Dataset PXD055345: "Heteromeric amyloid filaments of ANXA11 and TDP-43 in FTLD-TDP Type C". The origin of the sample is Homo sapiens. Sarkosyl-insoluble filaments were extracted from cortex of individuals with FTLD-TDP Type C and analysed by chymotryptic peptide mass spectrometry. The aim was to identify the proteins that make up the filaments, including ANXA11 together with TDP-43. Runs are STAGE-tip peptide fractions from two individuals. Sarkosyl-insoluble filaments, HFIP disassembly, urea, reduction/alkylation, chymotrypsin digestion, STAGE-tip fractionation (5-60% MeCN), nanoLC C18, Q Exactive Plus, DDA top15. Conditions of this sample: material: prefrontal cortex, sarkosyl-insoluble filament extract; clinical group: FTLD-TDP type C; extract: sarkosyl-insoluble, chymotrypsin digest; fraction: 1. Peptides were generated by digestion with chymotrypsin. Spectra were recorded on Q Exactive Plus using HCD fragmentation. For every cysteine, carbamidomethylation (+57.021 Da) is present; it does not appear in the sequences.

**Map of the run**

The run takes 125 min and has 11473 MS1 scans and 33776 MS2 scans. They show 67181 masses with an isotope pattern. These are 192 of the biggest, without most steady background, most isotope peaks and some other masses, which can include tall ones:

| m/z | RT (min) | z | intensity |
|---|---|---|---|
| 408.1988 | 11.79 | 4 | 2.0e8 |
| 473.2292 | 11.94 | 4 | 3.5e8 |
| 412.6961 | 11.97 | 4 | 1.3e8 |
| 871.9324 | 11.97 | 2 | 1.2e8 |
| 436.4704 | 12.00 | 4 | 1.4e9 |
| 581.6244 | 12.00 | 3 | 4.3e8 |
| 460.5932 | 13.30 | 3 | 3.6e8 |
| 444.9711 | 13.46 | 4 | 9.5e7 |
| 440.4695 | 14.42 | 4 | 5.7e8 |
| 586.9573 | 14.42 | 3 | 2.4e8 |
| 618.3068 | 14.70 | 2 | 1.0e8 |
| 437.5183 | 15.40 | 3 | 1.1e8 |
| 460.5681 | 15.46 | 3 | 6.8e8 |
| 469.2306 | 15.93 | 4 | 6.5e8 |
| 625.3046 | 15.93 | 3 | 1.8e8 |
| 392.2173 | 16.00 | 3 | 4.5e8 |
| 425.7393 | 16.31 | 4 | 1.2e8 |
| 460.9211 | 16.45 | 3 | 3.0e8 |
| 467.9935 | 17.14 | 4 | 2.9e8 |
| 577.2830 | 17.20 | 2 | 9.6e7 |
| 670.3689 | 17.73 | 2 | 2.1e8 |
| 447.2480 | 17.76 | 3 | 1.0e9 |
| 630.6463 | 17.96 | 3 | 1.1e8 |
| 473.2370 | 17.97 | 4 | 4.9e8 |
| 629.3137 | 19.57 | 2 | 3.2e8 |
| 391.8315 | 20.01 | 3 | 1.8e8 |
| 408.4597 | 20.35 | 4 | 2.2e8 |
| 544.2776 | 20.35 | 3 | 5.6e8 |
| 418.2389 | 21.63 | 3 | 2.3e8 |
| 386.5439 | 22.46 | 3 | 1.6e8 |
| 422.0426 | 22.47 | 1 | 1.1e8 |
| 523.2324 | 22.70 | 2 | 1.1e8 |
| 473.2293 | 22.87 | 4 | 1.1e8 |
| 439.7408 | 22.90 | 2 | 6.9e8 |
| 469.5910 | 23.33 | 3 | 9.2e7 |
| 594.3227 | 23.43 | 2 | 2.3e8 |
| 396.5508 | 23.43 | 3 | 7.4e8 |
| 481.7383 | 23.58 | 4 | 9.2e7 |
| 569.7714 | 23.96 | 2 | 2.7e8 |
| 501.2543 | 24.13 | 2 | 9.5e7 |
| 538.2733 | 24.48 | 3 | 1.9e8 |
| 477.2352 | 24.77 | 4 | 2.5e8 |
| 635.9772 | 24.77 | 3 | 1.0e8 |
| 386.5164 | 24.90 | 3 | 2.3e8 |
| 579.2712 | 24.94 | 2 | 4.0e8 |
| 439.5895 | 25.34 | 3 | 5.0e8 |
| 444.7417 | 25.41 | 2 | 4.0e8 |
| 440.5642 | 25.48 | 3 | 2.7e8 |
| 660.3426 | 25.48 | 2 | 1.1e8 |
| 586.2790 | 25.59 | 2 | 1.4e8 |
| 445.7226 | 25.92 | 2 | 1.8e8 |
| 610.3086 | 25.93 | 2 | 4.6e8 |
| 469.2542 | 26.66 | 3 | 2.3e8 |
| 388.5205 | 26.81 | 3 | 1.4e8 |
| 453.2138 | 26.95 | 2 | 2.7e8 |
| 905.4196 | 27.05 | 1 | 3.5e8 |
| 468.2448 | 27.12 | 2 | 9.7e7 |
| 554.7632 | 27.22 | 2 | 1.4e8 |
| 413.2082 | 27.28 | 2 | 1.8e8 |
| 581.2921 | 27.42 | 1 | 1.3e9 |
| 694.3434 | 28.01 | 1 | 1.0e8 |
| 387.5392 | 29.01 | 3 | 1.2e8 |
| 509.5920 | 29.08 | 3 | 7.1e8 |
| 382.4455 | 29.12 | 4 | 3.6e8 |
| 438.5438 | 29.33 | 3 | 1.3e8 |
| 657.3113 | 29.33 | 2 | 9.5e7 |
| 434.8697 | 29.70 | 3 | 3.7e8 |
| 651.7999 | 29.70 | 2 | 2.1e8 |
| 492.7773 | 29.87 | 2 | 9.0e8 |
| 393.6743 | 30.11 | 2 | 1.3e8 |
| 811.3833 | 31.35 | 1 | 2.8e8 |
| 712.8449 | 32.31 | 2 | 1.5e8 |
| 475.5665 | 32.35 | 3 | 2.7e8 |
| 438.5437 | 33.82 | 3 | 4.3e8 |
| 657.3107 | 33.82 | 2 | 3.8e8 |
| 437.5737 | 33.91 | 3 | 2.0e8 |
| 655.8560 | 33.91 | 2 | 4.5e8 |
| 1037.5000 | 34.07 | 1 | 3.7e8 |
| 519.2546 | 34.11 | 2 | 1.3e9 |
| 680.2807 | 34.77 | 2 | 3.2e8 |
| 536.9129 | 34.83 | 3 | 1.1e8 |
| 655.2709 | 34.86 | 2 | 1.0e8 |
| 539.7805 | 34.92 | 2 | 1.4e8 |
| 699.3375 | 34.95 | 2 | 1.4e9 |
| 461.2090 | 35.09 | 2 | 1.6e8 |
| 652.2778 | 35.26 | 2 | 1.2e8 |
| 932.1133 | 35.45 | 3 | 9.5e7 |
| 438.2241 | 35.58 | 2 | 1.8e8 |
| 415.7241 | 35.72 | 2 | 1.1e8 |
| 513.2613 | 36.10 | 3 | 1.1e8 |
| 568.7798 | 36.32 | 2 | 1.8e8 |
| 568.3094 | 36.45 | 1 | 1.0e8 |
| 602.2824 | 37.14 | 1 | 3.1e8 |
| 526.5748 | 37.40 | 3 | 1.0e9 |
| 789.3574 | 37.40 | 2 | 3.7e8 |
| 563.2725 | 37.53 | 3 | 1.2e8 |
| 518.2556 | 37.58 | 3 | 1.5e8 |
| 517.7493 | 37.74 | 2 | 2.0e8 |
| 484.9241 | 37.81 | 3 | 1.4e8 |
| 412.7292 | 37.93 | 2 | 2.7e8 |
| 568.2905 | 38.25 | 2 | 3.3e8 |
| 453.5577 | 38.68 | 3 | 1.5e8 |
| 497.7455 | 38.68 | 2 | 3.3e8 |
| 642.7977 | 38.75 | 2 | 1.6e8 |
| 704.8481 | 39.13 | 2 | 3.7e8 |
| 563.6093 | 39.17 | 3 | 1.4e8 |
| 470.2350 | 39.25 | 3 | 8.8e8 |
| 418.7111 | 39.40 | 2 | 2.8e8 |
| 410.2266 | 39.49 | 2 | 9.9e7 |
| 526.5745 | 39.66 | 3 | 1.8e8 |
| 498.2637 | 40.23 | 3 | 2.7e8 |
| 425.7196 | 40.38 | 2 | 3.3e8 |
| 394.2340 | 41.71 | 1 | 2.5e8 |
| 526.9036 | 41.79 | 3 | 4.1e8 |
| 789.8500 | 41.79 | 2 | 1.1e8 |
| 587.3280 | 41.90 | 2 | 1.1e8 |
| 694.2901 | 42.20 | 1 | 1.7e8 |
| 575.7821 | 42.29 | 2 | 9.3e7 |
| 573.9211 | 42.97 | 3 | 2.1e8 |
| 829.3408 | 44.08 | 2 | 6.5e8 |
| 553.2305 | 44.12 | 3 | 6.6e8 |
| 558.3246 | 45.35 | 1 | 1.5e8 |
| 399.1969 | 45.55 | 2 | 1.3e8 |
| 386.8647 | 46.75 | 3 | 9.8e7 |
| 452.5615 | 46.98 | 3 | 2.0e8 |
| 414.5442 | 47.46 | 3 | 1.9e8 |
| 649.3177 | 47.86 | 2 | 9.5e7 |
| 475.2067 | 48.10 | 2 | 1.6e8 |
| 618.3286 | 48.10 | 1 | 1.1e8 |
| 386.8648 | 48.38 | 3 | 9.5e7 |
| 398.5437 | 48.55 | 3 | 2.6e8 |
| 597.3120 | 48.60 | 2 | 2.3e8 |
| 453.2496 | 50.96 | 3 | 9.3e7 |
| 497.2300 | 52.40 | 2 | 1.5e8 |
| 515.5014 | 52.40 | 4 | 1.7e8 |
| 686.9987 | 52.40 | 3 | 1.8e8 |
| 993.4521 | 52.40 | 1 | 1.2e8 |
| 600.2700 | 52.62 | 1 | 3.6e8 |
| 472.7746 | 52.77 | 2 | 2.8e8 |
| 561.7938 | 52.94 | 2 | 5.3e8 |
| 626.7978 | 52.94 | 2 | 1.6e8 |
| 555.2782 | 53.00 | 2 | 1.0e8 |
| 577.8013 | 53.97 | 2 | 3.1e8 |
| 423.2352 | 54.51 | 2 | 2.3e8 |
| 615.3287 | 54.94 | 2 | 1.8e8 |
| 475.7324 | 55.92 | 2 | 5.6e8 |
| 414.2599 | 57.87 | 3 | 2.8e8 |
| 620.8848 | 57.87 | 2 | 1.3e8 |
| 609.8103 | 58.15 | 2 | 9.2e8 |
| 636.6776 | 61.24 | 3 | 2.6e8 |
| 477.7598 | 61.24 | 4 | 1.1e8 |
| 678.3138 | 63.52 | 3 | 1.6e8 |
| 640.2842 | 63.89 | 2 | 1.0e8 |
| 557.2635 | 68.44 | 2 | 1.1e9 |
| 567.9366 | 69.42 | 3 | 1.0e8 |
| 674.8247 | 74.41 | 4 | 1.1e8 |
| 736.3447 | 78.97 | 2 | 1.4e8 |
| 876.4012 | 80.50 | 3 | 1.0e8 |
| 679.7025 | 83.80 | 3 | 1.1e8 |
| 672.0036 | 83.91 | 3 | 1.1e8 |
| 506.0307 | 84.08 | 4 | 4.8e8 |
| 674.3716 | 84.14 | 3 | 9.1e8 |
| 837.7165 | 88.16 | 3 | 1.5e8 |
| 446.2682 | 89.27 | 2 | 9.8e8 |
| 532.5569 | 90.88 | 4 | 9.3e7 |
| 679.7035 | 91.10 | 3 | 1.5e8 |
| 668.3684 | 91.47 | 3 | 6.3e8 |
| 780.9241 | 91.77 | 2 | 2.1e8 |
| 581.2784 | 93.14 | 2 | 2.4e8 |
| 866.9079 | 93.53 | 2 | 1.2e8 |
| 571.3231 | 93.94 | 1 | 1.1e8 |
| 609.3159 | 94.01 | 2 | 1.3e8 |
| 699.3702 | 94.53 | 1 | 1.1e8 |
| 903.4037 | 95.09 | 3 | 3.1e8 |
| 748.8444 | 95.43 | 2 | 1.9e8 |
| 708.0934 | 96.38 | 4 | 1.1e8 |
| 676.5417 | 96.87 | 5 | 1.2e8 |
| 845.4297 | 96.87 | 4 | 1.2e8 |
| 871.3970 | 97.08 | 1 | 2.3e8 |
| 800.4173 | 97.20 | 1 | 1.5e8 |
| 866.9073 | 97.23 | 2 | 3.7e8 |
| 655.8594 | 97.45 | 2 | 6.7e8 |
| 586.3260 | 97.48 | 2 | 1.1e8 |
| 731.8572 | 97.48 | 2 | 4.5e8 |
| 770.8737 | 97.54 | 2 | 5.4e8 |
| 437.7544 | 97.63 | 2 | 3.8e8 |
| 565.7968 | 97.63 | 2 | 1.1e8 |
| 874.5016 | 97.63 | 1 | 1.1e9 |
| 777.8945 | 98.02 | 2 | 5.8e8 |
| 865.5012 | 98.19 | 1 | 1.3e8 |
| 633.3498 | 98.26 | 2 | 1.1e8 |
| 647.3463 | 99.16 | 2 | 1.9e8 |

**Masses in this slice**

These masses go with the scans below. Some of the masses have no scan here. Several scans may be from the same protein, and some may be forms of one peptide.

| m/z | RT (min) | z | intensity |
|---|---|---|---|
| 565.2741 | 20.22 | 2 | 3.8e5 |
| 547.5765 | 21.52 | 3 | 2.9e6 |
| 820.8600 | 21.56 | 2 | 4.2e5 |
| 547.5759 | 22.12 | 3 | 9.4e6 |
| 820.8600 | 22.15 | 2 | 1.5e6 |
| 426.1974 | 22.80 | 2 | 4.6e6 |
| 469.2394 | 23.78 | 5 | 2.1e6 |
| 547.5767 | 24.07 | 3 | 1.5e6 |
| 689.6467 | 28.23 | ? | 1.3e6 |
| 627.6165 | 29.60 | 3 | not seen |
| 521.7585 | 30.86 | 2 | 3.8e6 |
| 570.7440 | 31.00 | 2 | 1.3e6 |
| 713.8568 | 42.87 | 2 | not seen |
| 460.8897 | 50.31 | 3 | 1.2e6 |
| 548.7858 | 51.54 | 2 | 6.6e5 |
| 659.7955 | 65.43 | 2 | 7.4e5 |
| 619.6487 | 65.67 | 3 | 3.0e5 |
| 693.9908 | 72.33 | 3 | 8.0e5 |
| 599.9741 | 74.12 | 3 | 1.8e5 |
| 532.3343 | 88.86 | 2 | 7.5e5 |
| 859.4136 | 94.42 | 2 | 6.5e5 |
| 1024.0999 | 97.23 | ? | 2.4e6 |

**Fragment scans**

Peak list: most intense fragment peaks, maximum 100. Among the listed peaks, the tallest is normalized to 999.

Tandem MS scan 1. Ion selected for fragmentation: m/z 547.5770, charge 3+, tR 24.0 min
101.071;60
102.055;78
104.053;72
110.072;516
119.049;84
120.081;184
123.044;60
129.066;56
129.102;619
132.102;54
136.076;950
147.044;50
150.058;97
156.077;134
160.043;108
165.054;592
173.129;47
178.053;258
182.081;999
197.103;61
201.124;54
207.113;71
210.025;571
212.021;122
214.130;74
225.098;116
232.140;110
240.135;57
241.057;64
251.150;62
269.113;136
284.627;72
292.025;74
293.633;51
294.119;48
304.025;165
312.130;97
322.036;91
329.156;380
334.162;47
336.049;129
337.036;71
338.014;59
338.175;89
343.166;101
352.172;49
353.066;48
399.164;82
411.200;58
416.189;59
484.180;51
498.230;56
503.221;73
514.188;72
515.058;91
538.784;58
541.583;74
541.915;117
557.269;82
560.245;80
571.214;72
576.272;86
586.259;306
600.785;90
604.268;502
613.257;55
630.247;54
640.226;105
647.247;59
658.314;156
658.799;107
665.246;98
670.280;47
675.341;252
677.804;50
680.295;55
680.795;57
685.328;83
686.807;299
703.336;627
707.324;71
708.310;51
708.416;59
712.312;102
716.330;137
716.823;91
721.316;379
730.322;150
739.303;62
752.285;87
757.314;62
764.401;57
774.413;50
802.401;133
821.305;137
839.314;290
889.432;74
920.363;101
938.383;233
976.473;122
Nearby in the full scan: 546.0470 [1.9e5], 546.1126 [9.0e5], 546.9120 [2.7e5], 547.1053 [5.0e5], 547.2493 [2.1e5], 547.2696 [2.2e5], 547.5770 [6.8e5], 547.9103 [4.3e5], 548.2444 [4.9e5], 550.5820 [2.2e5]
Peak annotations:
ion	m/z
H immonium	110.072
Y immonium	136.076
b3-H2O²⁺	156.077
internal TV-CO	173.129
y1	182.081
b2-NH3	197.103
internal TV	201.124
b2	214.130
internal SH	225.098
y2	269.113
b6-H2O²⁺	293.633
b3-NH3	312.130
b3	329.156
b7-H2O²⁺	343.166
b7²⁺	352.172
b4-NH3	399.164
internal VSSH	411.200
b4	416.189
b5	503.221
b11²⁺	557.269
a6	576.272
b6-H2O	586.259
b12²⁺	600.785
b6	604.268
y6-H2O	647.247
y6	665.246
a7	675.341
b14-H2O²⁺	677.804
b7-H2O	685.328
b14²⁺	686.807
b7	703.336
b15-H2O²⁺	721.316
b15²⁺	730.322
y7	752.285
a8	774.413
b8	802.401
y8-H2O	821.305
y8	839.314
b9	889.432
y9-H2O	920.363
y9	938.383
b10	976.473
Potential peptides:
1. GRDSSTVVSSHSDGSY (99%)

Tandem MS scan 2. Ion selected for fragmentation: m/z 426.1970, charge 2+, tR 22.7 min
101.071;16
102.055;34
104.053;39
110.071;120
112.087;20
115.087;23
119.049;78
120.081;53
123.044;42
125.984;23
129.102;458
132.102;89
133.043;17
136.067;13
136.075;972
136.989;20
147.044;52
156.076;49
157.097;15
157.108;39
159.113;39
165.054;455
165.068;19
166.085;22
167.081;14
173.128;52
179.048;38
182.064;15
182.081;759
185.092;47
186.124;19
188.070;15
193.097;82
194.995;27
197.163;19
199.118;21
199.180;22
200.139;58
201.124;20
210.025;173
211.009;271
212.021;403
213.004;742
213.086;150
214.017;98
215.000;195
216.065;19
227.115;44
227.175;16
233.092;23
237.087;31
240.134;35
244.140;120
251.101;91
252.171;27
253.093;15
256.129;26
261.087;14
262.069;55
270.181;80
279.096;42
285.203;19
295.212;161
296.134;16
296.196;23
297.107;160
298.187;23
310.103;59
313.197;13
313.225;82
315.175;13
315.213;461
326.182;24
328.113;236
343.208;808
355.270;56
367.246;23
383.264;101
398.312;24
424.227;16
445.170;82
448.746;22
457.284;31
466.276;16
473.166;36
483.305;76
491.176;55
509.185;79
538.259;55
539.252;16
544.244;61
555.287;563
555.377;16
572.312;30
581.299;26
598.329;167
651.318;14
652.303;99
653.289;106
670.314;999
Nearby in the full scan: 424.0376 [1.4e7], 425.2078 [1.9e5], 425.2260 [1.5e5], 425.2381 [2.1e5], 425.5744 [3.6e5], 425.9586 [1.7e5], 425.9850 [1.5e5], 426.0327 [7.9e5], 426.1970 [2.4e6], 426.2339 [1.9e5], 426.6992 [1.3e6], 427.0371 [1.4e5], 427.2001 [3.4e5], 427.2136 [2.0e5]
Peak annotations:
ion	m/z
R-NH3 immonium	112.087
Y immonium	136.075
y1	182.081
internal PD-CO	185.092
internal PD	213.086
b2-NH3	227.115
b2	244.140
y2-H2O	279.096
y2	297.107
a3	315.213
b3-NH3	326.182
internal PDD	328.113
b3	343.208
y4-H2O	491.176
y4	509.185
b5-NH3	538.259
b5	555.287
b6-H2O	652.303
b6-NH3	653.289
b6	670.314
Potential peptides:
1. RSVPDDY (95%)

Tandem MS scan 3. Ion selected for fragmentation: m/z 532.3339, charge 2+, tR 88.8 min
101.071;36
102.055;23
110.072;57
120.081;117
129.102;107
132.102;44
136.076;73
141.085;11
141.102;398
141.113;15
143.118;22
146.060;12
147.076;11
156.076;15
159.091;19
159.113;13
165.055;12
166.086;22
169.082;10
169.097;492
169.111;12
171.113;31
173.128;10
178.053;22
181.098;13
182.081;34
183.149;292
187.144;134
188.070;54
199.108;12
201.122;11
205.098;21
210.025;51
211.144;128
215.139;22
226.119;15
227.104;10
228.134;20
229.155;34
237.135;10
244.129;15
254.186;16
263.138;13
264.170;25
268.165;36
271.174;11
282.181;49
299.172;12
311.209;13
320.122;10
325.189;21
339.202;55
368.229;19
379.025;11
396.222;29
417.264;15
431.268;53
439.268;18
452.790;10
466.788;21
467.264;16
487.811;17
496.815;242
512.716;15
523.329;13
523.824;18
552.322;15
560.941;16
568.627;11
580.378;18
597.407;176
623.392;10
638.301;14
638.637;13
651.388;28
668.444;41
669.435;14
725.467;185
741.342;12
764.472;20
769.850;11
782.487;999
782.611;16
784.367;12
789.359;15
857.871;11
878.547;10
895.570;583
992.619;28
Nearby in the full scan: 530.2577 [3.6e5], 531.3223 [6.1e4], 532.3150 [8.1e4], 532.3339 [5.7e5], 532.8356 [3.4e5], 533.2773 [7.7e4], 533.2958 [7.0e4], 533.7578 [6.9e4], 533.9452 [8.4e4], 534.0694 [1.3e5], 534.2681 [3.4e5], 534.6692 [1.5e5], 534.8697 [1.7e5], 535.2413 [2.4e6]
Peak annotations:
ion	m/z
y1	132.102
a2	141.102
internal LG-CO	143.118
b2	169.097
internal LG	171.113
internal PL-CO	183.149
internal PL	211.144
internal GAP	226.119
internal LGG	228.134
a3	254.186
b3-H2O	264.170
internal PLG	268.165
b3	282.181
internal LGGA	299.172
a4	311.209
internal PLGG	325.189
b4	339.202
a5	368.229
b5	396.222
a6	439.268
b10²⁺	466.788
b6	467.264
y10²⁺	496.815
precursor-H2O²⁺	523.329
precursor-NH3²⁺	523.824
y5-NH3	580.378
y5	597.407
y6	668.444
y7	725.467
y8	782.487
y9-NH3	878.547
y9	895.570
y10	992.619
Potential peptides:
1. APLGGAPRLVL (99%)

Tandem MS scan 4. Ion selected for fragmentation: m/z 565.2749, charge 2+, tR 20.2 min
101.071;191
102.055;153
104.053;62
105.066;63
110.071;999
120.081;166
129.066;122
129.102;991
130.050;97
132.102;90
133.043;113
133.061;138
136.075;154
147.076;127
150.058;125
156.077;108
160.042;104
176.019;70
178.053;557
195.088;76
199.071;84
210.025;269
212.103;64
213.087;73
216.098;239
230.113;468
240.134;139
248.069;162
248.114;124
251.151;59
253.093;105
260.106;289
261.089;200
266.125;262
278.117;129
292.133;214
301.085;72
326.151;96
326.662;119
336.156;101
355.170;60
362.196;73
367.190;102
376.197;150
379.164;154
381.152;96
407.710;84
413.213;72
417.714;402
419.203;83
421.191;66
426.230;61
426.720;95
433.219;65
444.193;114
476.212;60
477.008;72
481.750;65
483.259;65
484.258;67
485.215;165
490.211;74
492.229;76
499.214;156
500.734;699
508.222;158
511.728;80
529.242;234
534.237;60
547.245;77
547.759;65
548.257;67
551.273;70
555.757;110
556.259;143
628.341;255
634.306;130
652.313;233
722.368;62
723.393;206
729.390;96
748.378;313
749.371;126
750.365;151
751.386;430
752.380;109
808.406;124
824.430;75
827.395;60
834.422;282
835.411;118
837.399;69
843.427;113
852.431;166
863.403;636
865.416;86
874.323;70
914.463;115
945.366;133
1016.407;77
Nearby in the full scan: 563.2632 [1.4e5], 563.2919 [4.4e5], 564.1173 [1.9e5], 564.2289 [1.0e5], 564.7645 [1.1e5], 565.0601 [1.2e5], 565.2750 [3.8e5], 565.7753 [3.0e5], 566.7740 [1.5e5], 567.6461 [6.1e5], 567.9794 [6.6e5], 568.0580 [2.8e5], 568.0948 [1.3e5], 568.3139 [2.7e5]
Peak annotations:
ion	m/z
Q immonium	101.071
M immonium	104.053
H immonium	110.071
y1	150.058
y2-H2O	260.106
y2-NH3	261.089
y2	278.117
b6²⁺	326.662
b7-H2O²⁺	367.190
b7²⁺	376.197
y3	379.164
b8-H2O²⁺	417.714
b8²⁺	426.720
b5-NH3	534.237
b5	551.273
b6-H2O	634.306
b6	652.313
a7	723.393
b7	751.386
b8-H2O	834.422
b8-NH3	835.411
b8	852.431
Potential peptides:
1. HRDAATVTQM (99%)

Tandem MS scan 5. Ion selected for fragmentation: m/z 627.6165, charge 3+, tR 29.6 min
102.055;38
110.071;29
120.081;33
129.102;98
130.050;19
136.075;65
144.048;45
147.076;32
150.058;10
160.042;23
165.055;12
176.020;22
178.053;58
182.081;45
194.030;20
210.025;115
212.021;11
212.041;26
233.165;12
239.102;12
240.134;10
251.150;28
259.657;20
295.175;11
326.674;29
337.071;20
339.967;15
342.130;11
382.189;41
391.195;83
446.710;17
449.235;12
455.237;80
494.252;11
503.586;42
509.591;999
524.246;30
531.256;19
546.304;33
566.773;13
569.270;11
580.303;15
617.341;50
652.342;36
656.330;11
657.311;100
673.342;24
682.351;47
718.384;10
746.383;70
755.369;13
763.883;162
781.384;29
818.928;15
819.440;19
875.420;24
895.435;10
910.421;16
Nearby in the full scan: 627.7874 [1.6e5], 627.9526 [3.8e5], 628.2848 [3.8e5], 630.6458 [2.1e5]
Peak annotations:
ion	m/z
E immonium	102.055
F immonium	120.081
y6²⁺	326.674
y7-H2O²⁺	382.189
y7²⁺	391.195
y8-H2O²⁺	446.710
y6	652.342
y7	781.384
y8	910.421
Potential peptides:
1. IPDEEEEKEEAKSAEF selected as M+1 (35%)

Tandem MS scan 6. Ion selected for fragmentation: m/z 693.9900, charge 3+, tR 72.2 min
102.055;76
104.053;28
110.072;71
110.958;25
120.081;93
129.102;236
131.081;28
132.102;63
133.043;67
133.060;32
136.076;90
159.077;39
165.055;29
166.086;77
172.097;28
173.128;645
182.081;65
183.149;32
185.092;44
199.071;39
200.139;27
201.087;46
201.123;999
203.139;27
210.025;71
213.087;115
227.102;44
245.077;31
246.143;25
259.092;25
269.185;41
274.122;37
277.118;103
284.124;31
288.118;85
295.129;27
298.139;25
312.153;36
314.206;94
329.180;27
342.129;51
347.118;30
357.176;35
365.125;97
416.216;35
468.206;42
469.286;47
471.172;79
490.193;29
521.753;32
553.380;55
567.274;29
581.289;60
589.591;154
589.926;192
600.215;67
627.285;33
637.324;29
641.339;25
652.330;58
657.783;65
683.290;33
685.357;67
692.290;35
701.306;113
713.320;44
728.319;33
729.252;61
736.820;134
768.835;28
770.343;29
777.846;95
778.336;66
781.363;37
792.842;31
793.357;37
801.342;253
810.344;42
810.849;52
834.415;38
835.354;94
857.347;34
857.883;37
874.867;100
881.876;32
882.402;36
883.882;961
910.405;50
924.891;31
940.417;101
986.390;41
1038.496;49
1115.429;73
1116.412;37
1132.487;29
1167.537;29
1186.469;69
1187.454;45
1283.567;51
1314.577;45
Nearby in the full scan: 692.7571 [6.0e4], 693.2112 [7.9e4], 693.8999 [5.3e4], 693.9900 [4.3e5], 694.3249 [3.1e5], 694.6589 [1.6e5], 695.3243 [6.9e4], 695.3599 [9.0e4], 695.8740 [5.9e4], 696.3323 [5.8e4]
Peak annotations:
ion	m/z
E immonium	102.055
F immonium	120.081
internal SA-CO	131.081
internal SA	159.077
y1	166.086
a2	173.128
internal PD-CO	185.092
internal AK	200.139
internal EA	201.087
b2	201.123
internal PD	213.087
internal DE	245.077
internal EE	259.092
y2-H2O	277.118
internal SAE	288.118
y2	295.129
b3	314.206
internal EAK	329.180
internal PDE	342.129
internal PDEE	471.172
y5	581.289
y15³⁺	589.591
y15³⁺ 13C	589.926
internal PDEEE	600.215
y16³⁺	627.285
b6-H2O	637.324
y6	652.330
y12²⁺	713.320
internal PDEEEE	729.252
y13-H2O²⁺	768.835
y13²⁺	777.846
y7	781.363
y14²⁺	835.354
y15-H2O²⁺	874.867
y15²⁺	883.882
y8	910.405
y16²⁺	940.417
y9	1038.496
y10	1167.537
Potential peptides:
1. SLIPDEEEEKEEAKSAEF (99%)

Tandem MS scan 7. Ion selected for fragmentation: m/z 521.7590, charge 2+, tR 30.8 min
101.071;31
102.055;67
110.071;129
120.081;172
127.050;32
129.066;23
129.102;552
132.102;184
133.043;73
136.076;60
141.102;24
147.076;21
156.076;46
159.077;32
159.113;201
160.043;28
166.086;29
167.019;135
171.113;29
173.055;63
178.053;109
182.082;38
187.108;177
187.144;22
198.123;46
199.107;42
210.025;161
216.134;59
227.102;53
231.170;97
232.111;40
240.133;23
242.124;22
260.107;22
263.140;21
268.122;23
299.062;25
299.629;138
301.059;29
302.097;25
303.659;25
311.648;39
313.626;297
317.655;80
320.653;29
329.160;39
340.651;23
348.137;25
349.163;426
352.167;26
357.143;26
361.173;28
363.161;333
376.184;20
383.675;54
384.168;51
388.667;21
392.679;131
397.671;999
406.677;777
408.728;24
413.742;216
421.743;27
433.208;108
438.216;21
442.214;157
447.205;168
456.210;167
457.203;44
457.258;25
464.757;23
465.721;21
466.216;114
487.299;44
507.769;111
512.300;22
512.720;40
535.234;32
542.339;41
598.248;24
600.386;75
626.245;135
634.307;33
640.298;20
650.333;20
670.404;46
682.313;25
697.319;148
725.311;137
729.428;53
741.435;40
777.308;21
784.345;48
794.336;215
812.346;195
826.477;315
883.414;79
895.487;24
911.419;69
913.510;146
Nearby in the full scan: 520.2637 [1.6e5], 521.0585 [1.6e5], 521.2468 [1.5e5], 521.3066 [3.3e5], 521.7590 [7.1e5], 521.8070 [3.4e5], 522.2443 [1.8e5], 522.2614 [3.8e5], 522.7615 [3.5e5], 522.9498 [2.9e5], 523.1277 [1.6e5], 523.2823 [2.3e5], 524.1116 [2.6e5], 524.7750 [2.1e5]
Peak annotations:
ion	m/z
H immonium	110.071
y1	132.102
C(cam) immonium	133.043
internal VS-CO	159.113
b2	173.055
internal VS	187.108
y2	231.170
internal CV-CO	232.111
internal CV	260.107
b5²⁺	313.626
b3	329.160
b6²⁺	363.161
b7-H2O²⁺	397.671
b7²⁺	406.677
b8-H2O²⁺	447.205
b8²⁺	456.210
b4	466.216
a5	598.248
b5	626.245
a6	697.319
b6	725.311
b7-H2O	794.336
b7	812.346
a8	883.414
b8	911.419
Potential peptides:
1. GDRHCVSVL (95%)

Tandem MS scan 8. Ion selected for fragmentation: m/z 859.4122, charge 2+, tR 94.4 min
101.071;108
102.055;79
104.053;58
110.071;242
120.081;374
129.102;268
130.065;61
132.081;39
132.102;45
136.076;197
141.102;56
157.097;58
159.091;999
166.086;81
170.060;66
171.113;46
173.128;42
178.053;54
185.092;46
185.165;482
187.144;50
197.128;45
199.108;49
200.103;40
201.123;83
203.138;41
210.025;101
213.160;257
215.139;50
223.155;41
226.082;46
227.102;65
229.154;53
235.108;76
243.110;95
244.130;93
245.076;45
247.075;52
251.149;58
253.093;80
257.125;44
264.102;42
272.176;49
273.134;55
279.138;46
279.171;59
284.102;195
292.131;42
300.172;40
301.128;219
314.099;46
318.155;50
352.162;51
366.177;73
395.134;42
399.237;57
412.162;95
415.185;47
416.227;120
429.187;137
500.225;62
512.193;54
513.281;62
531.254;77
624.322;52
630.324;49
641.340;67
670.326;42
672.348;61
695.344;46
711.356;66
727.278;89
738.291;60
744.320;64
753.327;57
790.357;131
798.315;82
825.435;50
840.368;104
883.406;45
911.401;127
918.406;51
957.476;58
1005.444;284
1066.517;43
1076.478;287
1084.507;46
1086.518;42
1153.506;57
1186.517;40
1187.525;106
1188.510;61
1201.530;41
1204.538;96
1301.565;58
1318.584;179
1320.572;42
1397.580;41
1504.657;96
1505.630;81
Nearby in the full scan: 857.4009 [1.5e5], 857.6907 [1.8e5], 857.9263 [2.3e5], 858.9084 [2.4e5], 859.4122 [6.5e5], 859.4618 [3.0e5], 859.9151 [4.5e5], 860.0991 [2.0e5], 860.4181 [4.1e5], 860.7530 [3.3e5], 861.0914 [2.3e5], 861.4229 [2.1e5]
Peak annotations:
ion	m/z
Q immonium	101.071
H immonium	110.071
F immonium	120.081
W immonium	159.091
y1	166.086
a2	185.165
internal QA	200.103
b2	213.160
internal HI-CO	223.155
internal NQ	243.110
internal HI	251.149
internal DH	253.093
internal IW-CO	272.176
internal WN-CO	273.134
y2	279.171
internal IW	300.172
internal WN	301.128
internal VDH	352.162
internal DHI	366.177
b3	399.237
y3	416.227
internal WNQ	429.187
internal WNQA	500.225
internal CVDH	512.193
b4	513.281
y4	531.254
y5	630.324
b5	641.340
b6-NH3	695.344
y12-NH3²⁺	744.320
y6	790.357
y7	918.406
y8	1005.444
y9	1076.478
y10-H2O	1186.517
y10-NH3	1187.525
y10	1204.538
y11-NH3	1301.565
y11	1318.584
y12	1504.657
Potential peptides:
1. VIWNQASQCVDHIF selected as M+1 (99%)

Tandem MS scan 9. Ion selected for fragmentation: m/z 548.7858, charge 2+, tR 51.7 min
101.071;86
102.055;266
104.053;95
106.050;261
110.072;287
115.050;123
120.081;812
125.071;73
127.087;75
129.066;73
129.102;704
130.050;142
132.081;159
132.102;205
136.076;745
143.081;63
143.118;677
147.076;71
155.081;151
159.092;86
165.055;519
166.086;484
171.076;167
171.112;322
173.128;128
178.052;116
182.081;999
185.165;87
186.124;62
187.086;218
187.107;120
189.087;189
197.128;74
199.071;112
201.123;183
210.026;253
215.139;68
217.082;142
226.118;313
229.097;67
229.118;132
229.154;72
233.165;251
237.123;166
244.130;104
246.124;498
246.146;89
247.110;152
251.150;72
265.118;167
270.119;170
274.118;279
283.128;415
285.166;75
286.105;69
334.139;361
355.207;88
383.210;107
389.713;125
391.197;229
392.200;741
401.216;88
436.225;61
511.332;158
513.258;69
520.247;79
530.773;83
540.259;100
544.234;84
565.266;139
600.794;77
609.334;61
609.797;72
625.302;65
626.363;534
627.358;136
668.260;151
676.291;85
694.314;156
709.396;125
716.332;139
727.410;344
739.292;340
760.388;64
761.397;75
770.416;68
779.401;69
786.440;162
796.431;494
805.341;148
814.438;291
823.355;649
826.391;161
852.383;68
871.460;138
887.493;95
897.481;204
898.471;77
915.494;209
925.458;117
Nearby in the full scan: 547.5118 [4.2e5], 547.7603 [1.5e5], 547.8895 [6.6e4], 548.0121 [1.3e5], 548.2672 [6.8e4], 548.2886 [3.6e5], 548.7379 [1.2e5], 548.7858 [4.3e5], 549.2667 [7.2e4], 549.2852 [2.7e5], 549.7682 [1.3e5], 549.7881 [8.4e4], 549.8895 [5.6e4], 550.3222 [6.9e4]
Peak annotations:
ion	m/z
a1	101.071
Y immonium	136.076
y1	182.081
y2-H2O	265.118
y2	283.128
b2	285.166
b6-H2O²⁺	355.207
b4	511.332
b5-NH3	609.334
b5	626.363
b6-H2O	709.396
b6	727.410
b7-H2O	796.431
b7	814.438
a8	887.493
b8-H2O	897.481
b8-NH3	898.471
b8	915.494
Potential peptides:
1. QRLLDTSTY (99%)

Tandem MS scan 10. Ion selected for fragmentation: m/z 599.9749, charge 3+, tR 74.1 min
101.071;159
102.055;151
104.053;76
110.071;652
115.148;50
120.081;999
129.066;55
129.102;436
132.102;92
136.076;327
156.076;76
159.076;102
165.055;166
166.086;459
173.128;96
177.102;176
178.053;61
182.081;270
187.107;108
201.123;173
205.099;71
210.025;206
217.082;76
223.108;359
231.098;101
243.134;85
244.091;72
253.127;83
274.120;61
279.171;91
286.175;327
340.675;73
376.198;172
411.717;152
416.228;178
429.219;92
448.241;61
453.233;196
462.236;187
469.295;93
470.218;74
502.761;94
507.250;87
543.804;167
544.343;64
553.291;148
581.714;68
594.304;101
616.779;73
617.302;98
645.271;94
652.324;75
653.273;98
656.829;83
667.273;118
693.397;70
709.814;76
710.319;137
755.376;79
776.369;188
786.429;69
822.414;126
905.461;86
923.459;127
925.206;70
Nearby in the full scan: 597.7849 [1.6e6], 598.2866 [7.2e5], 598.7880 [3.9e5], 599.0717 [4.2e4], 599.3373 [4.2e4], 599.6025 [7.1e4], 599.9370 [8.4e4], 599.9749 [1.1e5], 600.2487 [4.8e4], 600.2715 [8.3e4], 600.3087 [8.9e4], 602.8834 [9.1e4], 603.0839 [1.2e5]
Peak annotations:
ion	m/z
Q immonium	101.071
M immonium	104.053
H immonium	110.071
F immonium	120.081
y1	132.102
b2	159.076
internal TV-CO	173.128
internal TV	201.123
y2	279.171
b6²⁺	340.675
b7²⁺	376.198
b8²⁺	411.717
y3	416.228
y7-H2O²⁺	429.219
b9-H2O²⁺	453.233
b9²⁺	462.236
b10-H2O²⁺	502.761
b11-H2O²⁺	553.291
precursor-NH3³⁺	594.304
y11²⁺	617.302
y13-NH3²⁺	755.376
y6	776.369
b8	822.414
b9-H2O	905.461
b9	923.459
Potential peptides:
1. TGLHRDAATVTQMHFL (99%)

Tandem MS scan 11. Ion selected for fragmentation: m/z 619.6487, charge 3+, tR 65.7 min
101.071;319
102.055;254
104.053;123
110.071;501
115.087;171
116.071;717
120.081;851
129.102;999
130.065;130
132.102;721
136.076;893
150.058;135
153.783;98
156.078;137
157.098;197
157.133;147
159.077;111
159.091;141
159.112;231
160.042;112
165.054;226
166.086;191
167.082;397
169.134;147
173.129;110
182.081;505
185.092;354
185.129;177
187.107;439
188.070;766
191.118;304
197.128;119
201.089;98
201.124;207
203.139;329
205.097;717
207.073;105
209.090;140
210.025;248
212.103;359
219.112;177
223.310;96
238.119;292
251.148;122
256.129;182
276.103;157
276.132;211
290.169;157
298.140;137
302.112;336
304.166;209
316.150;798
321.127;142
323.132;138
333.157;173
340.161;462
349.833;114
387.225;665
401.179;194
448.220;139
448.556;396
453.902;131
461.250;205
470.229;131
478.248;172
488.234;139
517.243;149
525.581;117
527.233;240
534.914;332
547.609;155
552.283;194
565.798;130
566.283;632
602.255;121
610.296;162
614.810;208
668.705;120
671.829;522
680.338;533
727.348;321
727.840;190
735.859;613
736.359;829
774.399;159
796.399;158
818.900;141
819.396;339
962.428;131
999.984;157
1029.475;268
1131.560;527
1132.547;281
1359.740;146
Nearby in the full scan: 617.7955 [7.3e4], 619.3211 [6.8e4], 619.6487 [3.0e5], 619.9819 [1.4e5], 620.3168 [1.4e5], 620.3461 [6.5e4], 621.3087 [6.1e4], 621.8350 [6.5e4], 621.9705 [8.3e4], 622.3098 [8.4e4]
Peak annotations:
ion	m/z
Q immonium	101.071
E immonium	102.055
H immonium	110.071
F immonium	120.081
y1	132.102
y2-H2O	185.129
a2	191.118
y2	203.139
b2	219.112
internal PSA-H2O	238.119
internal PSA	256.129
y3	290.169
b3	333.157
internal PNQ	340.161
y4	387.225
b4	461.250
b10²⁺	566.283
b11²⁺	614.810
b12²⁺	671.829
b13-NH3²⁺	727.348
b13²⁺	735.859
b13²⁺ 13C	736.359
b15-H2O²⁺	818.900
b15-NH3²⁺	819.396
b10	1131.560
Potential peptides:
1. AFNKTVEHGFPNQPSAL (99%)

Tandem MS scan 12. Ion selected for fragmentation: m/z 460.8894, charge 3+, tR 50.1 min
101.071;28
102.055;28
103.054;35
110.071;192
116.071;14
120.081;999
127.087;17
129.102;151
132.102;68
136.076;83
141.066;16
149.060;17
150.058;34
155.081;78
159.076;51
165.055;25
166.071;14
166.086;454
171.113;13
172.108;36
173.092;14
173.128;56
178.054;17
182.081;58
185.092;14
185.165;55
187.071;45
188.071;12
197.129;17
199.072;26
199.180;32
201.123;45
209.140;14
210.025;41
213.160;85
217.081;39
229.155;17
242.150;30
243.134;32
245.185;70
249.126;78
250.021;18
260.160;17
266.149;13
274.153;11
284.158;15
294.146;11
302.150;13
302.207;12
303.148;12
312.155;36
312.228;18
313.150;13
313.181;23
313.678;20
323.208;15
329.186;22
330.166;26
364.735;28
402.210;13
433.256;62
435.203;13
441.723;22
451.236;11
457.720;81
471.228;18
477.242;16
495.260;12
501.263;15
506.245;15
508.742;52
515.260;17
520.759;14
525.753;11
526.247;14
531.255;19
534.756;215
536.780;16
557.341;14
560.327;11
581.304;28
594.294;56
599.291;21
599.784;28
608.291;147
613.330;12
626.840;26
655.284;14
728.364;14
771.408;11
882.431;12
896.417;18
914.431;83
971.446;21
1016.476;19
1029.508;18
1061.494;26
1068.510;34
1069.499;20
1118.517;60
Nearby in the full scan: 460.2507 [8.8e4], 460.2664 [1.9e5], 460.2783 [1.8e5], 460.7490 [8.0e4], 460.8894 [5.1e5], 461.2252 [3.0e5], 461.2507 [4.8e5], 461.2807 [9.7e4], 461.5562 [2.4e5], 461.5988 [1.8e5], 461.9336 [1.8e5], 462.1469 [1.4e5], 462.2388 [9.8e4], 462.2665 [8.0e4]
Peak annotations:
ion	m/z
Q immonium	101.071
E immonium	102.055
F immonium	120.081
internal PG-CO	127.087
internal PG	155.081
a2	159.076
y1	166.086
b2	187.071
internal PGF	302.150
y2	313.150
b8²⁺	457.720
internal RQAD	471.228
b9²⁺	506.245
b10-H2O²⁺	525.753
b10-NH3²⁺	526.247
b10²⁺	534.756
b11-H2O²⁺	599.291
b11-NH3²⁺	599.784
b11²⁺	608.291
b6	728.364
b8-H2O	896.417
b8	914.431
b10	1068.510
Potential peptides:
1. GEEKRQADPGFF (99%)

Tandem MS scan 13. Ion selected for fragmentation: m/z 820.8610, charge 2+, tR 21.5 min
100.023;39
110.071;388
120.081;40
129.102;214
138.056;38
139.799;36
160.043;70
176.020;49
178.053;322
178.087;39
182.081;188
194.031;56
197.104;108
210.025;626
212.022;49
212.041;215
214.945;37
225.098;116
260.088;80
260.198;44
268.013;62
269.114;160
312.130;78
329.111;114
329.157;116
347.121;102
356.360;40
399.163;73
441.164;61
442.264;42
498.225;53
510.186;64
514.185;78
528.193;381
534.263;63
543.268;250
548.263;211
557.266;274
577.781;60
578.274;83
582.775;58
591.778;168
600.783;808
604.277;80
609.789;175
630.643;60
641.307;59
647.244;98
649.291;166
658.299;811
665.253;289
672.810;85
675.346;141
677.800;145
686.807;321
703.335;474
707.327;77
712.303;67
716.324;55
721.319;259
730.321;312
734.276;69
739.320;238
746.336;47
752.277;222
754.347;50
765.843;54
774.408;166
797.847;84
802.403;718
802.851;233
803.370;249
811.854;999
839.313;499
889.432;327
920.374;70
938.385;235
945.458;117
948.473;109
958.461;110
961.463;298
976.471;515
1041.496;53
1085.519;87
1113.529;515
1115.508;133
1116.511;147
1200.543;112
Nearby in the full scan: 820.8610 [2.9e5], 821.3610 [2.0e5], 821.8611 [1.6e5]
The same neutral mass as scan 1, in a different charge state, but 3 min earlier. Recurring here: scan 1's b14²⁺, b15²⁺, y1, y2, y6, y7, y8 and y9.
Peak annotations:
ion	m/z
H immonium	110.071
y1	182.081
b2-NH3	197.104
internal SH	225.098
internal SDG	260.088
y2	269.114
b3-NH3	312.130
b3	329.157
internal SDGS	347.121
b4-NH3	399.163
y4	441.164
y5-H2O	510.186
y5	528.193
b11-H2O²⁺	548.263
b11²⁺	557.266
b12-H2O²⁺	591.778
b12²⁺	600.783
b6	604.277
y6-H2O	647.244
b13-H2O²⁺	649.291
b13²⁺	658.299
y6	665.253
a7	675.346
b14-H2O²⁺	677.800
b14²⁺	686.807
b7	703.335
b15-H2O²⁺	721.319
b15²⁺	730.321
y7-H2O	734.276
y7	752.277
a8	774.408
b8	802.403
precursor-H2O²⁺	811.854
y8	839.313
b9	889.432
y9-H2O	920.374
y9	938.385
a10	948.473
b10-H2O	958.461
b10	976.471
b11	1113.529
b12	1200.543
Potential peptides:
1. GRDSSTVVSSHSDGSY (99%)

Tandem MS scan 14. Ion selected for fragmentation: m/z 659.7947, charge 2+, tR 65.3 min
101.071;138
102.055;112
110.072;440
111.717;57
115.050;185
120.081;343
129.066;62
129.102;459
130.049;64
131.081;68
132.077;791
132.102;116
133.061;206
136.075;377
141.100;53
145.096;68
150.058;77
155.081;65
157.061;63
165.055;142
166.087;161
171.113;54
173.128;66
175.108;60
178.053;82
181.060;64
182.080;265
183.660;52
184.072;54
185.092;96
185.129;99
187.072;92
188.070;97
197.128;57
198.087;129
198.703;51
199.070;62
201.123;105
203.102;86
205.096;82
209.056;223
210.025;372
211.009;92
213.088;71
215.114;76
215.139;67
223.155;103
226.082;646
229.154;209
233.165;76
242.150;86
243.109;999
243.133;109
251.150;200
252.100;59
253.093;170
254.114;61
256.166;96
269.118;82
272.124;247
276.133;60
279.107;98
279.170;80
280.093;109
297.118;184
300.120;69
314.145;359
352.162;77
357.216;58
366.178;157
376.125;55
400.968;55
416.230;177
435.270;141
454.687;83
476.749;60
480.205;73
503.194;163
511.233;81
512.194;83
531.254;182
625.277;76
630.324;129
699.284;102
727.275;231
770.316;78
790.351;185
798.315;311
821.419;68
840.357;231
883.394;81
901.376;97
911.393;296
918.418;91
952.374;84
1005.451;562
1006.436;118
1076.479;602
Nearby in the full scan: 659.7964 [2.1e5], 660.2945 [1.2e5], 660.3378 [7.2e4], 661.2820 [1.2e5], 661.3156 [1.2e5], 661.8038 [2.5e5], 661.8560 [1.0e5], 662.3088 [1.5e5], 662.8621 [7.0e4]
Peak annotations:
ion	m/z
Q immonium	101.071
H immonium	110.072
F immonium	120.081
y1	166.087
a2	215.114
b2-NH3	226.082
b2	243.109
y2	279.170
b3-NH3	297.118
b3	314.145
internal VDH	352.162
internal DHI	366.178
internal SQC	376.125
y3	416.230
internal QCVD	503.194
b5-H2O	511.233
b9-NH3²⁺	512.194
y4	531.254
y5	630.324
b7-H2O	770.316
y6	790.351
y7-NH3	901.376
y7	918.418
y8	1005.451
y9	1076.479
Potential peptides:
1. NQASQCVDHIF (99%)

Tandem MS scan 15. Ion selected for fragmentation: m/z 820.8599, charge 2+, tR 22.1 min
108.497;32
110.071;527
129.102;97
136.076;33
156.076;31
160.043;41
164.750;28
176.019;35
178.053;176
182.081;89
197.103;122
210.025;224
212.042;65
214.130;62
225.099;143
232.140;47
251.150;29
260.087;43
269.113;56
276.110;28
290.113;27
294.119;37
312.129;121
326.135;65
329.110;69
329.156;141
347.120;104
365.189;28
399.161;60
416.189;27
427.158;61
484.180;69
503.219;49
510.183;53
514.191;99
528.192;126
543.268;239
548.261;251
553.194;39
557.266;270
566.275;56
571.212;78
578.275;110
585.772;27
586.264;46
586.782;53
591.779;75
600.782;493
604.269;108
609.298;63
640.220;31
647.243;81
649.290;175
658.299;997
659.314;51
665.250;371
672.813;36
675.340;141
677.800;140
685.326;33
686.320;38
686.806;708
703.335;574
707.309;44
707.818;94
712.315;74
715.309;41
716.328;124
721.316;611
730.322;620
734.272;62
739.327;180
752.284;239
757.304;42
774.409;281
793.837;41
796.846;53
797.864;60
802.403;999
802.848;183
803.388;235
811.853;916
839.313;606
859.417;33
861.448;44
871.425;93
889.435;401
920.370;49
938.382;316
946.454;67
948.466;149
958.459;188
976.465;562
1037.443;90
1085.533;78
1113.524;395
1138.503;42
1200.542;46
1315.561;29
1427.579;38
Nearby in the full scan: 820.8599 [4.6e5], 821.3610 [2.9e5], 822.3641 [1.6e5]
Same precursor as scan 13. The peaks in common include scan 13's b15²⁺, y1, y2, y5, y6, y7, y8 and y9.
Peak annotations:
ion	m/z
H immonium	110.071
Y immonium	136.076
y1	182.081
b2-NH3	197.103
b2	214.130
internal SH	225.099
internal SDG	260.087
y2	269.113
b3-NH3	312.129
y3	326.135
b3	329.156
internal SDGS	347.120
b4-NH3	399.161
b4	416.189
internal SHSD	427.158
b5	503.219
y5-H2O	510.183
y5	528.192
b11-H2O²⁺	548.261
b11²⁺	557.266
b12-H2O²⁺	591.779
b12²⁺	600.782
b6	604.269
y6-H2O	647.243
b13-H2O²⁺	649.290
b13²⁺	658.299
y6	665.250
a7	675.340
b14-H2O²⁺	677.800
b7-H2O	685.326
b14²⁺	686.806
b7	703.335
b15-H2O²⁺	721.316
b15²⁺	730.322
y7-H2O	734.272
y7	752.284
a8	774.409
b8	802.403
precursor-H2O²⁺	811.853
y8	839.313
b9-H2O	871.425
b9	889.435
y9-H2O	920.370
y9	938.382
a10	948.466
b10-H2O	958.459
b10	976.465
y10	1037.443
a11	1085.533
b11	1113.524
y11	1138.503
y14	1427.579
Potential peptides:
1. GRDSSTVVSSHSDGSY (99%)

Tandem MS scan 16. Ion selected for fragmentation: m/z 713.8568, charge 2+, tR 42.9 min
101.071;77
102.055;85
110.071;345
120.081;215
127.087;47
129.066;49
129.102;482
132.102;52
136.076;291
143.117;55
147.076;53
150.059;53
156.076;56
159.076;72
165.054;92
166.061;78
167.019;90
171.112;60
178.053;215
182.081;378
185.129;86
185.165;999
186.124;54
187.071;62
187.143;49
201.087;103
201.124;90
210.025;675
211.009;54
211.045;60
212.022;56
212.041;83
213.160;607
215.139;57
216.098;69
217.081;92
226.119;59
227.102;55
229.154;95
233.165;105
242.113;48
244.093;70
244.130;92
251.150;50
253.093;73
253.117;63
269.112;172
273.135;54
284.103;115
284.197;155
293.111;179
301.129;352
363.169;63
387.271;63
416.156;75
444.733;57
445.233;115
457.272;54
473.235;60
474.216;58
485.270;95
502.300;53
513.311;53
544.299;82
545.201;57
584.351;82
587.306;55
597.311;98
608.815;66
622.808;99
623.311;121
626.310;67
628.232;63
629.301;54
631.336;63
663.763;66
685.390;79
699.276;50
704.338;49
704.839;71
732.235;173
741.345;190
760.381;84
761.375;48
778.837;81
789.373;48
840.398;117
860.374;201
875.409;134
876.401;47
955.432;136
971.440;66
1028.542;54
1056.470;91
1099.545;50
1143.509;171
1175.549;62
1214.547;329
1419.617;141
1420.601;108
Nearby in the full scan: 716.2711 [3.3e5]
Peak annotations:
ion	m/z
Y immonium	136.076
y1	182.081
a2	185.165
b2	213.160
internal GAS	216.098
y2	269.112
b3	284.197
b6	587.306
b13²⁺	623.311
y6	626.310
precursor-H2O²⁺	704.839
y7	741.345
y8	840.398
y9	955.432
y10	1056.470
y11	1143.509
y12	1214.547
Potential peptides:
1. VIASTDVDKTGASY (99%)

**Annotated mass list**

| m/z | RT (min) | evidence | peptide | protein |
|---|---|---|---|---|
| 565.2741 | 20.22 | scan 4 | HRDAATVTQM | LLGL1 |
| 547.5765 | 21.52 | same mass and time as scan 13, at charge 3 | GRDSSTVVSSHSDGSY | LLGL1 |
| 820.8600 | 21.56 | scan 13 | GRDSSTVVSSHSDGSY | LLGL1 |
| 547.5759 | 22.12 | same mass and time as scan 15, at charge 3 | GRDSSTVVSSHSDGSY | LLGL1 |
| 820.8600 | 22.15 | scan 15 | GRDSSTVVSSHSDGSY | LLGL1 |
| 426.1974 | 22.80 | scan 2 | RSVPDDY | LLGL1 |
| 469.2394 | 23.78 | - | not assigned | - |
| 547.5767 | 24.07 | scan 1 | GRDSSTVVSSHSDGSY | LLGL1 |
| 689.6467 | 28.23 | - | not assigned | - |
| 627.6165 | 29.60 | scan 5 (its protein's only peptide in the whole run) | IPDEEEEKEEAKSAEF selected as M+1 (only a guess) | ZCCHC17, if the peptide is right (rests on one peptide) |
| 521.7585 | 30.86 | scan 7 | GDRHCVSVL | LLGL1 |
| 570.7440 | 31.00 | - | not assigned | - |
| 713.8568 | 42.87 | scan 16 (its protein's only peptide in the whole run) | VIASTDVDKTGASY | EIF2A (rests on one peptide) |
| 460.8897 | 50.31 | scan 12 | GEEKRQADPGFF | PMVK |
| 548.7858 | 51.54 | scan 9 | QRLLDTSTY | PMVK |
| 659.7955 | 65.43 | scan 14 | NQASQCVDHIF | LLGL1 |
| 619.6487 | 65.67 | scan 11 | AFNKTVEHGFPNQPSAL | LLGL1 |
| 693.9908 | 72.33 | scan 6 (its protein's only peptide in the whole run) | SLIPDEEEEKEEAKSAEF | ZCCHC17 (rests on one peptide) |
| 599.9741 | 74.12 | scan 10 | TGLHRDAATVTQMHFL | LLGL1 |
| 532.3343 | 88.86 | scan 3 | APLGGAPRLVL | PMVK |
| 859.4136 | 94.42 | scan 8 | VIWNQASQCVDHIF selected as M+1 | LLGL1 |
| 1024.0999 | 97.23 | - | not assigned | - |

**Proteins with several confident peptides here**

- Scans 1, 2, 4, 7, 8, 10, 11, 13, 14 and 15: 8 peptides of Lethal(2) giant larvae protein homolog 1 (LLGL1, Q15334). These scans cover residues 24-40, 69-84, 183-189, 221-234, 246-261 and 318-326 of its 1064 residues.
- Scans 3, 9 and 12: 3 peptides of Phosphomevalonate kinase (PMVK, Q15126). These scans cover residues 2-12, 60-68 and 80-91 of its 192 residues.